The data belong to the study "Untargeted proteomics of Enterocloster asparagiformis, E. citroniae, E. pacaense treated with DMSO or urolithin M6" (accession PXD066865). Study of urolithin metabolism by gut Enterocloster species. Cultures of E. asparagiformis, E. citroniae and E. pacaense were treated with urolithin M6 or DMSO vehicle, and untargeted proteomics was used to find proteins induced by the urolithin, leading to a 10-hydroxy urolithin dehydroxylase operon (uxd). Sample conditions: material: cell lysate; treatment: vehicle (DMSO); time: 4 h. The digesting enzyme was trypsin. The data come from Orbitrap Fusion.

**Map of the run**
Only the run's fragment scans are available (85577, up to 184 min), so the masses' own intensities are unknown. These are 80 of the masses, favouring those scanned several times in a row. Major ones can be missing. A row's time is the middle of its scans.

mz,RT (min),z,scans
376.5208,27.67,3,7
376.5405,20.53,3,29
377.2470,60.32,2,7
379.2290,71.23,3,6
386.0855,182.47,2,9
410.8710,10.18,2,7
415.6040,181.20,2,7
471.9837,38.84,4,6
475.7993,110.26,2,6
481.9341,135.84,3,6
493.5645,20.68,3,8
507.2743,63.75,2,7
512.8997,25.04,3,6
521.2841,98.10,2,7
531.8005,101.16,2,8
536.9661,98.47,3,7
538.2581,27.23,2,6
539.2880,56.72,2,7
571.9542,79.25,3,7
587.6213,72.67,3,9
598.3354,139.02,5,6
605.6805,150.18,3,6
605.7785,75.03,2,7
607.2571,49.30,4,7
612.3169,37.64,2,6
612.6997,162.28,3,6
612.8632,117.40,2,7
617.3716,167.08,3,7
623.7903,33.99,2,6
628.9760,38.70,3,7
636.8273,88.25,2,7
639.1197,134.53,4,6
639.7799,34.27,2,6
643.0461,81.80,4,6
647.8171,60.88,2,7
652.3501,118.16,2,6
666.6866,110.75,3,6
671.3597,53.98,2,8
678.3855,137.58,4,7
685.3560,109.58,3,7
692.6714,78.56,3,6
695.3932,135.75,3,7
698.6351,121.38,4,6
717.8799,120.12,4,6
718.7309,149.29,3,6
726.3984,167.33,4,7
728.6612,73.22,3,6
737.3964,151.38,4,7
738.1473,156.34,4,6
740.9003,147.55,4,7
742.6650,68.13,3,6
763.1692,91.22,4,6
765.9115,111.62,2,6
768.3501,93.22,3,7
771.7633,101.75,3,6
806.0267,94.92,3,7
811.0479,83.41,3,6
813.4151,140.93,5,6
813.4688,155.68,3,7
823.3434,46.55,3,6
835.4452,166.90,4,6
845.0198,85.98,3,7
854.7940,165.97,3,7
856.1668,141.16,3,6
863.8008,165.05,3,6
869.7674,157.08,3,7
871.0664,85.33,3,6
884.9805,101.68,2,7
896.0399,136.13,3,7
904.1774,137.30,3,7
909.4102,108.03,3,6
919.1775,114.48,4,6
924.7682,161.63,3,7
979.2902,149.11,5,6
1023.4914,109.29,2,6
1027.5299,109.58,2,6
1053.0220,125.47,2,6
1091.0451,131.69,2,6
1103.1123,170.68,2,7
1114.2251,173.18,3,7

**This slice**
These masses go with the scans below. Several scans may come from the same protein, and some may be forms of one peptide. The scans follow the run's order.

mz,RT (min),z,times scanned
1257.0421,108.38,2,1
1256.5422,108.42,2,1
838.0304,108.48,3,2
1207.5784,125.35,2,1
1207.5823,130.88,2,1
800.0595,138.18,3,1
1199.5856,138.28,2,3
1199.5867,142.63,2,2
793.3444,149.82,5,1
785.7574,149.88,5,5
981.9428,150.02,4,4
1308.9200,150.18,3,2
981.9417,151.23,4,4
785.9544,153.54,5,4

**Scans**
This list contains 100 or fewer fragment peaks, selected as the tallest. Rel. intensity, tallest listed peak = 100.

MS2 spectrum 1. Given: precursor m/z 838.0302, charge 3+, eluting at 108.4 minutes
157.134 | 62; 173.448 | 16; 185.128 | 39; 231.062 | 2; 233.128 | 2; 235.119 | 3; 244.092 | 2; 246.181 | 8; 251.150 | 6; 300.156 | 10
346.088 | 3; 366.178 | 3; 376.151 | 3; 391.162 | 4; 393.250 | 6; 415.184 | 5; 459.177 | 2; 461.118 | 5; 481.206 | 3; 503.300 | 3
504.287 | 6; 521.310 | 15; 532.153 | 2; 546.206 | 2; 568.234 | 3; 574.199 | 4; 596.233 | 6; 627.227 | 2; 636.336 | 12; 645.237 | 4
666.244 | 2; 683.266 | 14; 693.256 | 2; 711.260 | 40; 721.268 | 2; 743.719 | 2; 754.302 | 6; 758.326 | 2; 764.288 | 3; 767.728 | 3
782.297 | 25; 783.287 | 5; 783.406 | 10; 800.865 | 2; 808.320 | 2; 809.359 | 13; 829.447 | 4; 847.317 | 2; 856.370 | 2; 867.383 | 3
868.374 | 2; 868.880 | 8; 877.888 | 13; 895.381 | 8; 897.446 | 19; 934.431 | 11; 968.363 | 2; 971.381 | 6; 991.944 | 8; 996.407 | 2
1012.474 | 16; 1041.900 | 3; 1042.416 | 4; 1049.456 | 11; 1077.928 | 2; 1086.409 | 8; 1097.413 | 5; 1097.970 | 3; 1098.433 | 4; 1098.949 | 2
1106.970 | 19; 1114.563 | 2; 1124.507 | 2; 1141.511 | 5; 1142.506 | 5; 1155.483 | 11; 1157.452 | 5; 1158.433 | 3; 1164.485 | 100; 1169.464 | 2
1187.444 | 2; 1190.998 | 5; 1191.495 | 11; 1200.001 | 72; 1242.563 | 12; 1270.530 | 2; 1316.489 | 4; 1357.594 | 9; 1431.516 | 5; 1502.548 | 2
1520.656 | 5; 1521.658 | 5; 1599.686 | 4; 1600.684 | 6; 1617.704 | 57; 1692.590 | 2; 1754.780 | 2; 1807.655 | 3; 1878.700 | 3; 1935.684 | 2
Potential peptides:
* LADDDDLHPYDTEDNFDQFVK: 99%
From: Cell wall-binding repeat protein (CLOSTASPAR_06705, C0DBP8, [Clostridium] asparagiforme)
Interpreted peaks:
a2+	157.134
b2+	185.128
internal-DD	231.062
internal-HP	235.119
internal-DQ	244.092
y2+	246.181
internal-LH	251.150
b3+	300.156
internal-DDD	346.088
internal-DLH	366.178
internal-PYD	376.151
internal-FDQ	391.162
y3+	393.250
b4+	415.184
internal-DDDD	461.118
internal-DDLH	481.206
y4-H2O+	503.300
y4-NH3+	504.287
y4+	521.310
b6-H2O+	627.227
y5+	636.336
b6+	645.237
internal-PYDTED	721.268
b7+	758.326
y6+	783.406
b14++	808.320
y13++	809.359
a8+	867.383
y14-H2O++	868.880
y14++	877.888
b8+	895.381
y7+	897.446
y15++	934.431
y16++	991.944
y8+	1012.474
y17++	1049.456
y18-H2O++	1097.970
y18++	1106.970
y9+	1141.511
y9+ isotope	1142.506
y19++	1164.485
y20-H2O++	1190.998
y20-NH3++	1191.495
y20++	1200.001
y10+	1242.563
b11+	1270.530
y11+	1357.594
y12+	1520.656
y12+ isotope	1521.658
y13-H2O+	1599.686
y13-NH3+	1600.684
y13+	1617.704
y14+	1754.780

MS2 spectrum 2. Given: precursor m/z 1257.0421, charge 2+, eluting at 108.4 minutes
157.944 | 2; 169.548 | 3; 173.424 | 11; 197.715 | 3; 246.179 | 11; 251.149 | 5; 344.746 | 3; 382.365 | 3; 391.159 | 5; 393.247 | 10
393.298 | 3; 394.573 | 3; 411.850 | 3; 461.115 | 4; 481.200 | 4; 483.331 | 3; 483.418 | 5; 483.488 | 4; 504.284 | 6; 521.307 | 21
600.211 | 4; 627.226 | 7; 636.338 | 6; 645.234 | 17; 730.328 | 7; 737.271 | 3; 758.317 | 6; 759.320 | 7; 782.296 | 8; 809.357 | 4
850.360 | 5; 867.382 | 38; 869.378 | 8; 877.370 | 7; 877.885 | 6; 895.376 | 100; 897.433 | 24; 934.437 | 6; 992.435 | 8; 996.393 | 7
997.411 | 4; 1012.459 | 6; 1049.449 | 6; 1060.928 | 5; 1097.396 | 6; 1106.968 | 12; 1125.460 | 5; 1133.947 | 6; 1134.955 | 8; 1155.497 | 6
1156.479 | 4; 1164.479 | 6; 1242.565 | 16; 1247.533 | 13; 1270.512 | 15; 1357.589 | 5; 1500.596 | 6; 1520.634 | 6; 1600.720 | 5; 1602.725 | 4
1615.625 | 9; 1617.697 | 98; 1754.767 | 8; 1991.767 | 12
Potential peptides:
* LADDDDLHPYDTEDNFDQFVK isolated at M+1: 99%
From: Cell wall-binding repeat protein (CLOSTASPAR_06705, C0DBP8, [Clostridium] asparagiforme)
Interpreted peaks:
y2+	246.179
internal-LH	251.149
internal-FDQ	391.159
y3+	393.247
internal-DDDD	461.115
internal-DDLH	481.200
y4-NH3+	504.284
y4+	521.307
b6-H2O+	627.226
y5+	636.338
b6+	645.234
b7+	758.317
b7+ isotope	759.320
y13++	809.357
a8+	867.382
y14-NH3++	869.378
b8-H2O+	877.370
y14++	877.885
b8+	895.376
y7+	897.433
y15++	934.437
b9+	992.435
b17++	996.393
y8+	1012.459
y17++	1049.449
y18++	1106.968
b19-NH3++	1125.460
b19++	1133.947
b10+	1155.497
y19++	1164.479
y10+	1242.565
precursor-H2O++	1247.533
b11+	1270.512
y11+	1357.589
b13+	1500.596
y12+	1520.634
b14+	1615.625
y13+	1617.697
y14+	1754.767
b17+	1991.767

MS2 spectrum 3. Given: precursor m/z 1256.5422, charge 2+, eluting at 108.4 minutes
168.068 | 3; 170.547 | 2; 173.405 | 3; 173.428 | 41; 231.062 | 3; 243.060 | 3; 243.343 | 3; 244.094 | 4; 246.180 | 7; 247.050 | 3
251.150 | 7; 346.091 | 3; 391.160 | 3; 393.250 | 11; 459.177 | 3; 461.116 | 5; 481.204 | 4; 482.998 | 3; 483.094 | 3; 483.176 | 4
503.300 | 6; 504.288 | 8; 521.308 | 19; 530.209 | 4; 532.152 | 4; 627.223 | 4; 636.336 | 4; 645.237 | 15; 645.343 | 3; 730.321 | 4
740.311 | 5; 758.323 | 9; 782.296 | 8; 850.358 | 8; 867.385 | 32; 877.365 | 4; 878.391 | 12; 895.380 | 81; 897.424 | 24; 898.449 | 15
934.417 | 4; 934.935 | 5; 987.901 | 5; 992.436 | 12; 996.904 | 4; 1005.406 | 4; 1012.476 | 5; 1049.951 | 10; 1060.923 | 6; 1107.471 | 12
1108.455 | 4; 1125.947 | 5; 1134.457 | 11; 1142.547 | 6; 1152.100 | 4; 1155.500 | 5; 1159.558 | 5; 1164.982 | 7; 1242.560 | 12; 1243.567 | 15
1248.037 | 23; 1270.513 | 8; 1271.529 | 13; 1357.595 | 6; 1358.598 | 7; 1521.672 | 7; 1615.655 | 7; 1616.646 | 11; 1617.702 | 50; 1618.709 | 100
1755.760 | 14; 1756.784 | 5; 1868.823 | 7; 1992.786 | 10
The same neutral mass as scan 1, at another charge and at about the same time. Recurring here: scan 1's y3+, y4+, y5+, y8+, y10+, y11+, y13+ and y15++.
Potential peptides:
* LADDDDLHPYDTEDNFDQFVK: 99%
From: Cell wall-binding repeat protein (CLOSTASPAR_06705, C0DBP8, [Clostridium] asparagiforme)
Interpreted peaks:
y2+	246.180
internal-DDD	346.091
internal-FDQ	391.160
y3+	393.250
internal-DDDD	461.116
internal-DDLH	481.204
y4-H2O+	503.300
y4-NH3+	504.288
y4+	521.308
b5+	530.209
b6-H2O+	627.223
y5+	636.336
b6+	645.237
a7+	730.321
b7-H2O+	740.311
b7+	758.323
a8+	867.385
b8-H2O+	877.365
b8+	895.380
y15++	934.417
b9+	992.436
y8+	1012.476
b10+	1155.500
y10+	1242.560
y10+ isotope	1243.567
precursor-NH3++	1248.037
b11+	1270.513
y11+	1357.595
y11+ isotope	1358.598
b14+	1615.655
b14+ isotope	1616.646
y13+	1617.702

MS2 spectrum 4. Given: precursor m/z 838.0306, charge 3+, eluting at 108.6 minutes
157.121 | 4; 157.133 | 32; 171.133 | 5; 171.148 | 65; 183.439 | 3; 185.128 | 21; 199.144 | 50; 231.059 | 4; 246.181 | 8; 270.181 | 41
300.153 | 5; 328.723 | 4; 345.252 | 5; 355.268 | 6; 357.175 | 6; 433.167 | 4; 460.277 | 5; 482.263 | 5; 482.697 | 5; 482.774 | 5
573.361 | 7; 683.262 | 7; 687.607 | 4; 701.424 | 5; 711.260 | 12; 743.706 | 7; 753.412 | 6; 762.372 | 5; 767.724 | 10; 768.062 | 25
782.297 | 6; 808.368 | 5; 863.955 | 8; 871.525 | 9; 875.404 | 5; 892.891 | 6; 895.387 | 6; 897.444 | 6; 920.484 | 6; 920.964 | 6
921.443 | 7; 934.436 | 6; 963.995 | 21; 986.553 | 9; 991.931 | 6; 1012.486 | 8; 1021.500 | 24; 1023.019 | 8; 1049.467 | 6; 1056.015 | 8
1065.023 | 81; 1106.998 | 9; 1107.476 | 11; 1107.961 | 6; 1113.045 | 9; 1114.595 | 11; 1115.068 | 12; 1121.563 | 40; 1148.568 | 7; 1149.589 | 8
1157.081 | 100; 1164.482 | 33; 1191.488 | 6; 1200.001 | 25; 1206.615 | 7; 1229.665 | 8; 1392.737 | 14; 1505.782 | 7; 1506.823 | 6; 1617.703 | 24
Same neutral mass as scan 3, in a different charge state and at about the same time. The peaks in common include scan 3's b8+, y2+, y8+, y13+ and y15++.
Potential peptides:
* LADDDDLHPYDTEDNFDQFVK: 99%
From: Cell wall-binding repeat protein (CLOSTASPAR_06705, C0DBP8, [Clostridium] asparagiforme)
Interpreted peaks:
a2+	157.133
b2+	185.128
y2+	246.181
b3+	300.153
b8+	895.387
y7+	897.444
y15++	934.436
y16++	991.931
y8+	1012.486
y17++	1049.467
y19++	1164.482
y20-NH3++	1191.488
y20++	1200.001
y13+	1617.703
Likely also present: VVALSDSNGYIYDKDGIQLDVVK, charge 3, m/z 837.77; its peaks: b2+ 199.144, b3+ 270.181, y3+ 345.252, y4+ 460.277, y5+ 573.361, y8+ 871.525, y9+ 986.553, y11+ 1229.665, y12+ 1392.737

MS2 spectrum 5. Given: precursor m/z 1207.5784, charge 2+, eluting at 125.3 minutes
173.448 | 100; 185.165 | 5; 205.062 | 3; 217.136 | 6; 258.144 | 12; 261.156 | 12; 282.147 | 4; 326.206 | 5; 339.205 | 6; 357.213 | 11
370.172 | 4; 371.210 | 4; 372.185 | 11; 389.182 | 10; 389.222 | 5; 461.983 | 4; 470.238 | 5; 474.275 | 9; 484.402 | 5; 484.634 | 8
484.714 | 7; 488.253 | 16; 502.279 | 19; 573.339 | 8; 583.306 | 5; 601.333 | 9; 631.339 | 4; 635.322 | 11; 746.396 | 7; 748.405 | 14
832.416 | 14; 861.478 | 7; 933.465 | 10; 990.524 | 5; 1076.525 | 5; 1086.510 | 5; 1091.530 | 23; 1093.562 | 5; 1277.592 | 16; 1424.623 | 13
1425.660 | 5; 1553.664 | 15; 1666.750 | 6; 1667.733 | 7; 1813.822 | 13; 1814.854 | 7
Potential peptides:
* MISGLVFLEM[Oxidation]AN[Deamidated]GTTSNEIQNK: 98%
From: Cell wall-binding repeat protein (CLOSTASPAR_06705, C0DBP8, [Clostridium] asparagiforme)
Interpreted peaks:
a2+	217.136
internal-ISG	258.144
y2+	261.156
internal-SGLV	357.213
y3-NH3+	372.185
b4+	389.182
y3+	389.222
a5+	474.275
b5+	502.279
a6+	573.339
b6+	601.333
y5+	631.339
b7+	748.405
y7+	832.416
b8+	861.478
y8+	933.465
b9+	990.524
y20-H2O++	1076.525
y10+	1091.530
y12+	1277.592
y13+	1424.623
y14+	1553.664
y15+	1666.750
y16+	1813.822

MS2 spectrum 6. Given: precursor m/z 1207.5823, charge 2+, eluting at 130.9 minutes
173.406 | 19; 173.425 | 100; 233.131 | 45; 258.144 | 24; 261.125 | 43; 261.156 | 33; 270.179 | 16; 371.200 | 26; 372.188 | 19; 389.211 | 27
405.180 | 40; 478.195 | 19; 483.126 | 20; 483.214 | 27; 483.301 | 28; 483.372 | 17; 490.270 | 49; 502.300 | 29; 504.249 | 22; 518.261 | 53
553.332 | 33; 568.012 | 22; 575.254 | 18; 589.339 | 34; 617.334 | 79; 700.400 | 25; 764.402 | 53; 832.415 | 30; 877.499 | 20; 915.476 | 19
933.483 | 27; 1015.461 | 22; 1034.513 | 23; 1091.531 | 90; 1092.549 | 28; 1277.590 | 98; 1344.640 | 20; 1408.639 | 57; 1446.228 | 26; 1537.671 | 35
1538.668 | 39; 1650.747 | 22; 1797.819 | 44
The same precursor as scan 5, but 6 min later. A modification may sit on another residue here, which would move the fragments between the two sites. Recurring here: that scan's y2+, y3+, y7+, y10+ and y12+.
Potential peptides:
* M[Oxidation]ISGLVFLEMAN[Deamidated]GTTSNEIQNK: 98%
From: Cell wall-binding repeat protein (CLOSTASPAR_06705, C0DBP8, [Clostridium] asparagiforme)
Interpreted peaks:
a2+	233.131
internal-ISG	258.144
b2+	261.125
y2+	261.156
internal-GLV	270.179
y3-H2O+	371.200
y3-NH3+	372.188
y3+	389.211
b4+	405.180
a5+	490.270
y4+	502.300
b5+	518.261
b6-CH4SO+	553.332
a6+	589.339
b6+	617.334
b7-CH4SO+	700.400
b7+	764.402
y7+	832.415
b8+	877.499
y9+	1034.513
y10+	1091.531
y12+	1277.590
y13+	1408.639
y14+	1537.671
y14+ isotope	1538.668
y15+	1650.747
y16+	1797.819

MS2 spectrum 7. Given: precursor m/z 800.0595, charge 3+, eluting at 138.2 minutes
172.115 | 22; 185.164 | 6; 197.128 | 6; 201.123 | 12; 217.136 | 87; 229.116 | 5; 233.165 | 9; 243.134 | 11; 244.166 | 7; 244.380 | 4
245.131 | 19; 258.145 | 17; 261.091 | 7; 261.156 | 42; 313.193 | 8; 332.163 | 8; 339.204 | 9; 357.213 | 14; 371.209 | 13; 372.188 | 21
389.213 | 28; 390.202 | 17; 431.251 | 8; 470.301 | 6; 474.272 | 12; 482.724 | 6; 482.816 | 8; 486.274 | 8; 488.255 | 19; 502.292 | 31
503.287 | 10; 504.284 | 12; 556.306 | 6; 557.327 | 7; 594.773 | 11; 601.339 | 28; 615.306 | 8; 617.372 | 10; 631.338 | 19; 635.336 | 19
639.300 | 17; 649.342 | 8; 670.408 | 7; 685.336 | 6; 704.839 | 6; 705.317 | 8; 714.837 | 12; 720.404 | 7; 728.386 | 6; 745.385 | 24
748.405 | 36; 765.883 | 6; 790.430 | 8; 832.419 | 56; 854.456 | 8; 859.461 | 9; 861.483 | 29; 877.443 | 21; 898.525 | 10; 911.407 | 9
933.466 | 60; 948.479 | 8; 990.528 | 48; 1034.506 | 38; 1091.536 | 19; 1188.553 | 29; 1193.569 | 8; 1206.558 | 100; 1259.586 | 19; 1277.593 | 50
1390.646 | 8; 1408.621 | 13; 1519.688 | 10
Compared with scan 5, this peptide measures about 15.99 Da lighter. Shared peaks include scan 5's b9+, y2+, y3+, y5+, y7+, y8+, y10+ and y12+. Moved by the same mass: scan 5's y13+ to 1408.621.
Potential peptides:
* MISGLVFLEMAN[Deamidated]GTTSNEIQNK: 98%
From: Cell wall-binding repeat protein (CLOSTASPAR_06705, C0DBP8, [Clostridium] asparagiforme)
Interpreted peaks:
internal-IS	201.123
a2+	217.136
internal-LE	243.134
b2+	245.131
internal-ISG	258.145
internal-EM	261.091
y2+	261.156
b3+	332.163
internal-SGLV	357.213
y3-NH3+	372.188
y3+	389.213
internal-FLE	390.202
y4+	502.292
y11-H2O++	594.773
b6+	601.339
y5+	631.338
y12++	639.300
y6+	745.385
b7+	748.405
y7+	832.419
b8+	861.483
y8+	933.466
b9+	990.528
y9+	1034.506
y10+	1091.536
y11-H2O+	1188.553
y11+	1206.558
y12-H2O+	1259.586
y12+	1277.593
y13-H2O+	1390.646
y13+	1408.621
y14-H2O+	1519.688

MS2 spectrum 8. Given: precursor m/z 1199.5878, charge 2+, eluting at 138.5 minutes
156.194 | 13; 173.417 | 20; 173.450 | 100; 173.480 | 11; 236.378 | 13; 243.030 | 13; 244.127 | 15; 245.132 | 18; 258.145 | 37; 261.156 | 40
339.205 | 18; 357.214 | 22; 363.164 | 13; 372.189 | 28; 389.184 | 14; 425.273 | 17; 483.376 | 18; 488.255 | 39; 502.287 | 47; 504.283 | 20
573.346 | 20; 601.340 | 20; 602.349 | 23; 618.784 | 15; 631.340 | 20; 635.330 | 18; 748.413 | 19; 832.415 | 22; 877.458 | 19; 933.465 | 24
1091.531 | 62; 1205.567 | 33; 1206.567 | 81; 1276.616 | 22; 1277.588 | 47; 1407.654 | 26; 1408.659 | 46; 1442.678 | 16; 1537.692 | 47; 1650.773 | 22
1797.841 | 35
The same neutral mass as scan 7, at another charge and at about the same time. Shared peaks include that scan's b7+, y2+, y5+, y7+, y8+, y10+, y11+ and y12+.
Potential peptides:
* MISGLVFLEMAN[Deamidated]GTTSNEIQNK: 95%
From: Cell wall-binding repeat protein (CLOSTASPAR_06705, C0DBP8, [Clostridium] asparagiforme)
Interpreted peaks:
y2-NH3+	244.127
b2+	245.132
internal-ISG	258.145
y2+	261.156
internal-SGLV	357.214
y3-NH3+	372.189
b4+	389.184
a6+	573.346
b6+	601.340
y5+	631.340
b7+	748.413
y7+	832.415
y8+	933.465
y10+	1091.531
y11+	1206.567
y12+	1277.588
y13+	1408.659
y14+	1537.692
y15+	1650.773
y16+	1797.841

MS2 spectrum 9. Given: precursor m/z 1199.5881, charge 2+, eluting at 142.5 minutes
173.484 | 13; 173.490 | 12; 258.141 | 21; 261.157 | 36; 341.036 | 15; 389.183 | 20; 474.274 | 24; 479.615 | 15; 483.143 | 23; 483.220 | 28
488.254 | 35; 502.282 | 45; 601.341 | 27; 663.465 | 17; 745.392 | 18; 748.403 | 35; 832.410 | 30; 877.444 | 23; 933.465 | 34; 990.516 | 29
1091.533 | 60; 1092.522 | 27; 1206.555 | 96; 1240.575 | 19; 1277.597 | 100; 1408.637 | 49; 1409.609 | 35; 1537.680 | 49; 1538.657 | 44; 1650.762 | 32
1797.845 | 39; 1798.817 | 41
The same precursor as scan 8, but 4 min later. Shared peaks include scan 8's y8+, y10+, y11+, y12+, y13+, y14+, y15+ and y16+.
Potential peptides:
* MISGLVFLEMAN[Deamidated]GTTSNEIQNK: 95%
From: Cell wall-binding repeat protein (CLOSTASPAR_06705, C0DBP8, [Clostridium] asparagiforme)
Interpreted peaks:
y2+	261.157
b4+	389.183
b6+	601.341
y6+	745.392
b7+	748.403
y7+	832.410
y8+	933.465
b9+	990.516
y10+	1091.533
y11+	1206.555
y12+	1277.597
y13+	1408.637
y14+	1537.680
y15+	1650.762
y16+	1797.845

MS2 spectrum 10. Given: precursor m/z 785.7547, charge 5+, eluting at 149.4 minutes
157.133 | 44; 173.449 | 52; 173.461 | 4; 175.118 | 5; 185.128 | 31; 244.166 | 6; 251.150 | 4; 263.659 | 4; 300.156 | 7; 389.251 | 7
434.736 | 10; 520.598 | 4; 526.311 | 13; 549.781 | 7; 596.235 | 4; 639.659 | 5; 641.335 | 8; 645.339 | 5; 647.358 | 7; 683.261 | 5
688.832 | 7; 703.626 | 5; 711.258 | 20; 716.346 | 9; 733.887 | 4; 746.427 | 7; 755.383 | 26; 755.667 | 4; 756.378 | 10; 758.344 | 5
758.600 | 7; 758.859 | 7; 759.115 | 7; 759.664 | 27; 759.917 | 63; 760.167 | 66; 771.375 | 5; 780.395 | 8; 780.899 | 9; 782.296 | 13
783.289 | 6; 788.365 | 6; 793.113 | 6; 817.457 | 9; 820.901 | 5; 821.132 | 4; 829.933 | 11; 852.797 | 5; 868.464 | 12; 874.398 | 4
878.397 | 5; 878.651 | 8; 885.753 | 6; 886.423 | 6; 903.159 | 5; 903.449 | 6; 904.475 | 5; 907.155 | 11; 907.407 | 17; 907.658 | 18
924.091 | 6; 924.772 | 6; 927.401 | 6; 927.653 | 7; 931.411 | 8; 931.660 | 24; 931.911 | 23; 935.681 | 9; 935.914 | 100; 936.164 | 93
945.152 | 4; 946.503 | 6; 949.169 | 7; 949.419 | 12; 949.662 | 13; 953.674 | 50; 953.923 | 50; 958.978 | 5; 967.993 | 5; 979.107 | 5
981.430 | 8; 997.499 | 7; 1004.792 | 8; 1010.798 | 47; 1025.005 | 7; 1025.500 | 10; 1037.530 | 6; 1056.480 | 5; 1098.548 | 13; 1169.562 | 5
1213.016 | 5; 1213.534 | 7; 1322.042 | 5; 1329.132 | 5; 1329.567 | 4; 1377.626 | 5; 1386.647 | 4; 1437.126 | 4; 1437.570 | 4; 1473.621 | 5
Potential peptides:
* LADDDDLHPYDTEDNFDQFVKDFATEINDHTIR: 99%
From: Cell wall-binding repeat protein (CLOSTASPAR_06705, C0DBP8, [Clostridium] asparagiforme)
Interpreted peaks:
a2+	157.133
y1+	175.118
b2+	185.128
y4++	263.659
b3+	300.156
y3+	389.251
y7++	434.736
y13+++	520.598
y4+	526.311
y9++	549.781
y5+	641.335
y16+++	645.339
y12++	716.346
y6+	755.383
y13++	780.395
y13++ isotope	780.899
y14++	829.933
y7+	868.464
y22+++	885.753
y23+++	924.091
y16-NH3++	958.978
y8+	997.499
y25+++	1010.798
y17++	1025.005
y17++ isotope	1025.500
y26+++	1056.480
y9+	1098.548

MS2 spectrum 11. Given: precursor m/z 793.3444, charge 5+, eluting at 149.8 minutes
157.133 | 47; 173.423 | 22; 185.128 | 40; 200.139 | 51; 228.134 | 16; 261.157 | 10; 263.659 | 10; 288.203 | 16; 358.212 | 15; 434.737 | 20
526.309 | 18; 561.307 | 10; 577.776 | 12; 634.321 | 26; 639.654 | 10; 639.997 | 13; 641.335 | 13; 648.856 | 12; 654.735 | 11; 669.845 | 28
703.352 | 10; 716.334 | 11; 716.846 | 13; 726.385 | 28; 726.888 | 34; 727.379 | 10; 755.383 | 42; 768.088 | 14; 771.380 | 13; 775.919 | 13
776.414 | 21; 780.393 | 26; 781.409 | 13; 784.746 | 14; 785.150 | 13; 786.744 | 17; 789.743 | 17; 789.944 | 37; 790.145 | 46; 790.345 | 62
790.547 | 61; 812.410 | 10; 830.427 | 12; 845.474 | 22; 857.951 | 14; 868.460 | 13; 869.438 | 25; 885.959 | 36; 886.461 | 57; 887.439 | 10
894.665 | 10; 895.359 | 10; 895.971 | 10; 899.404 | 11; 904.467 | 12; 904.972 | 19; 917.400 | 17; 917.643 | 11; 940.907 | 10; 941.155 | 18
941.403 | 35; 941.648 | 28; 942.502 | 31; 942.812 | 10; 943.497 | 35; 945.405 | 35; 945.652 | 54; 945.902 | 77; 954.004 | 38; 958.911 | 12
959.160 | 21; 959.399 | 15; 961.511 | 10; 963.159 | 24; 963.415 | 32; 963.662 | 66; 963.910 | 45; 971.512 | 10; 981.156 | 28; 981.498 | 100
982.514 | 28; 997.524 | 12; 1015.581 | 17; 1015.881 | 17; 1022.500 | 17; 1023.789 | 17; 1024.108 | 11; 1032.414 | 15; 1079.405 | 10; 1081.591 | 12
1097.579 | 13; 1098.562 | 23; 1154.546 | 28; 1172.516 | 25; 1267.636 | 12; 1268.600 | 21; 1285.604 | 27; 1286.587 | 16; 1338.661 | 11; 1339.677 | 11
Potential peptides:
* LADDDDLHPYDTEDNFDQFVKDFATEINDHTIR and a calcium ion in place of two protons (+37.947 Da), position not fixed by the fragments: 40%
* none of these: 60%
From: Cell wall-binding repeat protein (CLOSTASPAR_06705, C0DBP8, [Clostridium] asparagiforme), if the peptide is right
Interpreted peaks:
a2+	157.133
b2+	185.128
y4++	263.659
y2+	288.203
y7++	434.737
y4+	526.309
y5+	641.335
b11++	654.735
y12++	716.334
y6+	755.383
y13-H2O++	771.380
y13++	780.393
precursor-H2O^5	789.743
precursor-NH3^5	789.944
precursor-NH3^5 isotope	790.145
precursor-NH3^5 2nd isotope	790.345
precursor-NH3^5 3rd isotope	790.547
y7+	868.460
b26+++	1032.414
b18++	1079.405
y9+	1098.562
y21-H2O++	1268.600

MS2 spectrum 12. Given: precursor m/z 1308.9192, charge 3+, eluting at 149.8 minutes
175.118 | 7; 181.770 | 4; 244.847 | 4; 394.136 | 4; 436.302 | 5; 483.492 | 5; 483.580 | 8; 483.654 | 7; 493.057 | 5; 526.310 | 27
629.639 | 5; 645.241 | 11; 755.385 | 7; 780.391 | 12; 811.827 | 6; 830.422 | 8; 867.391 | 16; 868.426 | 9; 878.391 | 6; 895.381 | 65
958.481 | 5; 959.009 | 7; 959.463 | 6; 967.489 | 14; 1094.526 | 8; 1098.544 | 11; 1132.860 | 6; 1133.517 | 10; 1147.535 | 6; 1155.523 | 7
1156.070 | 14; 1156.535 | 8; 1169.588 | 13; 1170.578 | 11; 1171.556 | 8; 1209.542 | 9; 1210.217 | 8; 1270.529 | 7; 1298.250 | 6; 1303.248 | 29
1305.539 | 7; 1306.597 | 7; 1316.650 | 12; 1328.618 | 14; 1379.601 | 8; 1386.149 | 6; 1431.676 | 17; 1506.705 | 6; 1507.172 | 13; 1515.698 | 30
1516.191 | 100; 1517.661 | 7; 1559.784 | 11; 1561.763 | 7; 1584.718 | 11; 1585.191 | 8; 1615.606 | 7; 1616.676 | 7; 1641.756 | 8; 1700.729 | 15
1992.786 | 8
Same neutral mass as scan 10, in a different charge state and at about the same time. Shared peaks include that scan's y1+, y4+, y6+, y9+ and y13++.
Potential peptides:
* LADDDDLHPYDTEDNFDQFVKDFATEINDHTIR: 90%
From: Cell wall-binding repeat protein (CLOSTASPAR_06705, C0DBP8, [Clostridium] asparagiforme)
Interpreted peaks:
y1+	175.118
y4+	526.310
b6+	645.241
y6+	755.385
y13++	780.391
b8+	895.381
y16-H2O++	958.481
y16++	967.489
y9+	1098.544
y10+	1169.588
b11+	1270.529
precursor-NH3+++	1303.248
y11+	1316.650
y12+	1431.676
y25-H2O++	1506.705
y25-NH3++	1507.172
y25++	1515.698
y25++ isotope	1516.191
y13+	1559.784

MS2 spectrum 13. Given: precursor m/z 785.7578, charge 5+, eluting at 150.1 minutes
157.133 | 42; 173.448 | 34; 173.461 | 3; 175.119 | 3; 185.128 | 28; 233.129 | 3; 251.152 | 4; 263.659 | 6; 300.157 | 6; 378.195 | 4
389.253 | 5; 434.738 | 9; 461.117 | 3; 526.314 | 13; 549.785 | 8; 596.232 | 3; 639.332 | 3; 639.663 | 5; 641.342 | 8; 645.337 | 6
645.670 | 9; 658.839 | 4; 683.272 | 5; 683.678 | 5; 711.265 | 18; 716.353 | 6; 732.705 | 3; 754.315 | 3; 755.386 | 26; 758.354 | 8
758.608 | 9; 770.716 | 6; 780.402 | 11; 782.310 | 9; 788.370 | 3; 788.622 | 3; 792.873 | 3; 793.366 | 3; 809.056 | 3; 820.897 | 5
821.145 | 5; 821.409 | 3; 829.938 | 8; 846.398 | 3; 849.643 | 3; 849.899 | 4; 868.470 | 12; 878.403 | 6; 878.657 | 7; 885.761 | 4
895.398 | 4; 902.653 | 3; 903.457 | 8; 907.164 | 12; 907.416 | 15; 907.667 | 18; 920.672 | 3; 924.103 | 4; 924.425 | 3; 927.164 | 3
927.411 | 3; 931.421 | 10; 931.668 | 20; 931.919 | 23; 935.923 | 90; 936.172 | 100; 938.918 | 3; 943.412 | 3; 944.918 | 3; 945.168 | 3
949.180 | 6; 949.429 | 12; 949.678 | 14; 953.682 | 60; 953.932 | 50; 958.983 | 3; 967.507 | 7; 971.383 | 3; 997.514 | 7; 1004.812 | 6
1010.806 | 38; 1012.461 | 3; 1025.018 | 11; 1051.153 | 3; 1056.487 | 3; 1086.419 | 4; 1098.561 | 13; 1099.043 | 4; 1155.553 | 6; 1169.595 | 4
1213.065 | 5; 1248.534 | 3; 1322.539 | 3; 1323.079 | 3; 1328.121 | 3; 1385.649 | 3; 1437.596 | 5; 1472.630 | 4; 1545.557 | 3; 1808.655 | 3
Same precursor as scan 10. The peaks in common include scan 10's y13++, y14++, y16+++, y17++, y22+++, y23+++, y25+++ and y26+++.
Potential peptides:
* LADDDDLHPYDTEDNFDQFVKDFATEINDHTIR: 99%
From: Cell wall-binding repeat protein (CLOSTASPAR_06705, C0DBP8, [Clostridium] asparagiforme)
Interpreted peaks:
a2+	157.133
y1+	175.119
b2+	185.128
y4++	263.659
b3+	300.157
y6++	378.195
y3+	389.253
y7++	434.738
internal-DDDD	461.117
y4+	526.314
y9++	549.785
y5+	641.342
y16+++	645.337
y16+++ isotope	645.670
y11++	658.839
y17+++	683.678
y12++	716.353
y18+++	732.705
y6+	755.386
y19+++	770.716
y13++	780.402
y20+++	809.056
y14-NH3++	821.409
y14++	829.938
y7+	868.470
y22+++	885.761
b8+	895.398
y15++	903.457
y23+++	924.103
y16-NH3++	958.983
y16++	967.507
y8+	997.514
y25+++	1010.806
y17++	1025.018
y26+++	1056.487
y9+	1098.561
y19++	1155.553
y10+	1169.595
y20++	1213.065
y22++	1328.121
y23++	1385.649

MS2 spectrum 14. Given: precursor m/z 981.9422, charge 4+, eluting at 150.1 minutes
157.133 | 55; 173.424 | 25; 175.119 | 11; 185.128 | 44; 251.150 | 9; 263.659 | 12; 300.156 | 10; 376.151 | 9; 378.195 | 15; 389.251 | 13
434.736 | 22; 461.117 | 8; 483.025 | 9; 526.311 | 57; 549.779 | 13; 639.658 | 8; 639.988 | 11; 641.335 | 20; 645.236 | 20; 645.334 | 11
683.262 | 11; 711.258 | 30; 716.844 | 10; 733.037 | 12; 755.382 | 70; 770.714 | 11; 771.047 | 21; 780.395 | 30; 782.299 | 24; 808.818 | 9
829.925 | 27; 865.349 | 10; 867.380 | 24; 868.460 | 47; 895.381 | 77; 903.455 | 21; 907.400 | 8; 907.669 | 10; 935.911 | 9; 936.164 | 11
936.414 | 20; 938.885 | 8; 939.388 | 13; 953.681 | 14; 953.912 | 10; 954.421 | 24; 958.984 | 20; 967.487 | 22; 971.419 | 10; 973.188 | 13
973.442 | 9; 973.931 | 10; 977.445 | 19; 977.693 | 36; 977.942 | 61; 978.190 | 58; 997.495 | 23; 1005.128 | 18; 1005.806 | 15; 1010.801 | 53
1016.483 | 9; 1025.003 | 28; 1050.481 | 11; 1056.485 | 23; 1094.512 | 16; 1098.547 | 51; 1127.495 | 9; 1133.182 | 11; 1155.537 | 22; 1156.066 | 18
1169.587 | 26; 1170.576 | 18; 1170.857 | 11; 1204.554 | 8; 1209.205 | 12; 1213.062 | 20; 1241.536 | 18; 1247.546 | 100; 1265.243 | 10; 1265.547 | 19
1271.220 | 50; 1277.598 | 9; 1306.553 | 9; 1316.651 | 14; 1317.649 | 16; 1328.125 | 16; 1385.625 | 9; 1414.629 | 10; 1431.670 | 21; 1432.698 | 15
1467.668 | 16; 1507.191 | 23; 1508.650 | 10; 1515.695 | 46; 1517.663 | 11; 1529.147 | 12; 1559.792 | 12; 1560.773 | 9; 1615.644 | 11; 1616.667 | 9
Same neutral mass as scan 10, at another charge. The peaks in common include that scan's y9+, y9++, y13++, y14++, y16+++, y17++, y25+++ and y26+++.
Potential peptides:
* LADDDDLHPYDTEDNFDQFVKDFATEINDHTIR: 99%
From: Cell wall-binding repeat protein (CLOSTASPAR_06705, C0DBP8, [Clostridium] asparagiforme)
Interpreted peaks:
a2+	157.133
y1+	175.119
b2+	185.128
internal-LH	251.150
y4++	263.659
b3+	300.156
internal-PYD	376.151
y6++	378.195
y3+	389.251
y7++	434.736
internal-DDDD	461.117
y4+	526.311
y9++	549.779
y5+	641.335
b6+	645.236
y16+++	645.334
y6+	755.382
y19+++	770.714
y19+++ isotope	771.047
y13++	780.395
y14++	829.925
b15++	865.349
a8+	867.380
y7+	868.460
b8+	895.381
y15++	903.455
y31++++	935.911
y31++++ isotope	936.164
y31++++ 2nd isotope	936.414
b16++	938.885
b16++ isotope	939.388
y16-NH3++	958.984
y16++	967.487
precursor-H2O++++	977.445
precursor-NH3++++	977.693
precursor-NH3++++ isotope	977.942
precursor-NH3++++ 2nd isotope	978.190
y8+	997.495
y25+++	1010.801
y17-NH3++	1016.483
y17++	1025.003
y26+++	1056.485
y9+	1098.547
y10+	1169.587
y29+++	1170.857
y20-NH3++	1204.554
y30+++	1209.205
y20++	1213.062
b21++	1247.546
y32+++	1271.220
y21++	1277.598
y11+	1316.651
y11+ isotope	1317.649
y22++	1328.125
y23++	1385.625
y12+	1431.670
y25-NH3++	1507.191
y25++	1515.695
b26++	1529.147
y13+	1559.792
b14+	1615.644

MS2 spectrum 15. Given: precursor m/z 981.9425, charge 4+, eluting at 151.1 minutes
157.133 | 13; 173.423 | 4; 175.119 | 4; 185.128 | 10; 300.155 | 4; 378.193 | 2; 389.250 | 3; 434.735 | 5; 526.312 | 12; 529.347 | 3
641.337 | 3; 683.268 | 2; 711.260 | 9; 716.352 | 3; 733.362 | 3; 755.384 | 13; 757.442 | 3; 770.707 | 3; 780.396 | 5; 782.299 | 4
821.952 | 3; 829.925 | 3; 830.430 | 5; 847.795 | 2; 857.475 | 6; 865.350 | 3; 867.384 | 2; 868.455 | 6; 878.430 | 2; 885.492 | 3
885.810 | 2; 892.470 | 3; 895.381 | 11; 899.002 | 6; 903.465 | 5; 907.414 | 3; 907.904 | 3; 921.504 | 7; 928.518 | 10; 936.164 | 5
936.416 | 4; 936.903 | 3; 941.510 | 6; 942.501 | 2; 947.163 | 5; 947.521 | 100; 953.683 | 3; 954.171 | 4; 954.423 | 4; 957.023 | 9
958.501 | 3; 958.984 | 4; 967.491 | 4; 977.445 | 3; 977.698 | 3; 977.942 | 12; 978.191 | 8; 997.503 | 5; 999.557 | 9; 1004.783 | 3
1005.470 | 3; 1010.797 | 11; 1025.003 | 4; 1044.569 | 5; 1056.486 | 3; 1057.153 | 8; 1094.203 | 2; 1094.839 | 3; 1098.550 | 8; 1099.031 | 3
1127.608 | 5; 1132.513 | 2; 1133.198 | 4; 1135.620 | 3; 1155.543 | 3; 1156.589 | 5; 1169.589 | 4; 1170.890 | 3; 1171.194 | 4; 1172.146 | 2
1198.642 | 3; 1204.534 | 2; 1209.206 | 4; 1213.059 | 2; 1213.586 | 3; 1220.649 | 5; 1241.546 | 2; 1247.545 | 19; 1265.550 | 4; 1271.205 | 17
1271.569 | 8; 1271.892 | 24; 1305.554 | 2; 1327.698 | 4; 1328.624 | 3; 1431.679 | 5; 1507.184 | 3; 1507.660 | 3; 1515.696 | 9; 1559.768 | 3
The same precursor as scan 14. Shared peaks include that scan's y17++, y19+++, y20++, y25++, y25+++, y26+++, y30+++ and y32+++.
Potential peptides:
* LADDDDLHPYDTEDNFDQFVKDFATEINDHTIR: 99%
From: Cell wall-binding repeat protein (CLOSTASPAR_06705, C0DBP8, [Clostridium] asparagiforme)
Interpreted peaks:
a2+	157.133
y1+	175.119
b2+	185.128
b3+	300.155
y6++	378.193
y3+	389.250
y7++	434.735
y4+	526.312
y5+	641.337
y12++	716.352
y6+	755.384
y19+++	770.707
y13++	780.396
y14++	829.925
y14++ isotope	830.430
b15++	865.350
a8+	867.384
y7+	868.455
b8+	895.381
y15++	903.465
y16-H2O++	958.501
y16-NH3++	958.984
y16++	967.491
precursor-H2O++++	977.445
precursor-NH3++++	977.698
precursor-NH3++++ isotope	977.942
precursor-NH3++++ 2nd isotope	978.191
y8+	997.503
y25+++	1010.797
y17++	1025.003
y26+++	1056.486
y9+	1098.550
y28+++	1132.513
y19++	1155.543
y10+	1169.589
y30+++	1209.206
y20++	1213.059
b21++	1247.545
y32+++	1271.205
y12+	1431.679
y25-NH3++	1507.184
y25++	1515.696
y13+	1559.768

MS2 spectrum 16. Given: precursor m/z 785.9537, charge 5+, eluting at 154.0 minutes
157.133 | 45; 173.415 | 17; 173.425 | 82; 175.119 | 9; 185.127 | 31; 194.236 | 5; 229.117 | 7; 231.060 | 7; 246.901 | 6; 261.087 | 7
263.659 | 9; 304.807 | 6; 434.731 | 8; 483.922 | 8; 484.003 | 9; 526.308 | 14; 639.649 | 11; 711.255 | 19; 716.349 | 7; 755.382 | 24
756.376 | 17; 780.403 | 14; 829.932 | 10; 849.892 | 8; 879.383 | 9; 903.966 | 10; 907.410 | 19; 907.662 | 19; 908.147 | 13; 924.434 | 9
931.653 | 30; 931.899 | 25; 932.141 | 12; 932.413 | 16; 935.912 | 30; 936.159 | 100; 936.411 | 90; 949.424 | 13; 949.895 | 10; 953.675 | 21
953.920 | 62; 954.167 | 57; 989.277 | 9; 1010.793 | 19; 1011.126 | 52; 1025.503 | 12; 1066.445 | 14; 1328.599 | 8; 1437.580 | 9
Against scan 13, the neutral mass is about 0.98 Da heavier. Shared peaks include scan 13's y1+, y4+, y4++, y6+, y7++, y12++, y13++ and y14++. Moved by the same mass, divided by the ion's charge: that scan's y22++ to 1328.599, y23+++ to 924.434, y25+++ to 1011.126.
Potential peptides:
* LADDDDLHPYDTEDN[Deamidated]FDQFVKDFATEINDHTIR: 50%
* LADDDDLHPYDTEDNFDQFVKDFATEINDHTIR isolated at M+1: 20%
* LADDDDLHPYDTEDNFDQ[Deamidated]FVKDFATEINDHTIR: 15%
* none of these: 15%
From: Cell wall-binding repeat protein (CLOSTASPAR_06705, C0DBP8, [Clostridium] asparagiforme)
Interpreted peaks, taking the likeliest candidate:
a2+	157.133
y1+	175.119
b2+	185.127
y4++	263.659
y7++	434.731
y4+	526.308
y12++	716.349
y6+	755.382
y13++	780.403
y14++	829.932
y23+++	924.434
y25+++	1011.126
y22++	1328.599

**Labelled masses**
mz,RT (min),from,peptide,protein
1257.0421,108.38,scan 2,LADDDDLHPYDTEDNFDQFVK isolated at M+1,Cell wall-binding repeat protein (C0DBP8)
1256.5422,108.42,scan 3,LADDDDLHPYDTEDNFDQFVK,Cell wall-binding repeat protein (C0DBP8)
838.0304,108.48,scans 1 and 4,LADDDDLHPYDTEDNFDQFVK,Cell wall-binding repeat protein (C0DBP8)
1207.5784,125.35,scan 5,MISGLVFLEM[Oxidation]AN[Deamidated]GTTSNEIQNK,Cell wall-binding repeat protein (C0DBP8)
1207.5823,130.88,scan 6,M[Oxidation]ISGLVFLEMAN[Deamidated]GTTSNEIQNK,Cell wall-binding repeat protein (C0DBP8)
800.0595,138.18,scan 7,MISGLVFLEMAN[Deamidated]GTTSNEIQNK,Cell wall-binding repeat protein (C0DBP8)
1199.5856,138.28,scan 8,MISGLVFLEMAN[Deamidated]GTTSNEIQNK,Cell wall-binding repeat protein (C0DBP8)
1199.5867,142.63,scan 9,MISGLVFLEMAN[Deamidated]GTTSNEIQNK,Cell wall-binding repeat protein (C0DBP8)
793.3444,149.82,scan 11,"LADDDDLHPYDTEDNFDQFVKDFATEINDHTIR, carrying a calcium ion in place of two protons (+37.947 Da) at an undetermined site (only a guess)","Cell wall-binding repeat protein (C0DBP8), if the peptide is right"
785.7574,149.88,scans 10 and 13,LADDDDLHPYDTEDNFDQFVKDFATEINDHTIR,Cell wall-binding repeat protein (C0DBP8)
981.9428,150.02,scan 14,LADDDDLHPYDTEDNFDQFVKDFATEINDHTIR,Cell wall-binding repeat protein (C0DBP8)
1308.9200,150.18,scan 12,LADDDDLHPYDTEDNFDQFVKDFATEINDHTIR,Cell wall-binding repeat protein (C0DBP8)
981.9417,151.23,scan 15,LADDDDLHPYDTEDNFDQFVKDFATEINDHTIR,Cell wall-binding repeat protein (C0DBP8)
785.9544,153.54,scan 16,LADDDDLHPYDTEDN[Deamidated]FDQFVKDFATEINDHTIR (modification uncertain),Cell wall-binding repeat protein (C0DBP8)

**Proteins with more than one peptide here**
- Scans 1, 2, 3, 4, 5, 6, 7, 8, 9, 10, 12, 13, 14, 15 and 16: 3 peptides of Cell wall-binding repeat protein (CLOSTASPAR_06705, C0DBP8, [Clostridium] asparagiforme). These scans cover residues 294-348 of its 501 residues. Scan 11 may belong here too.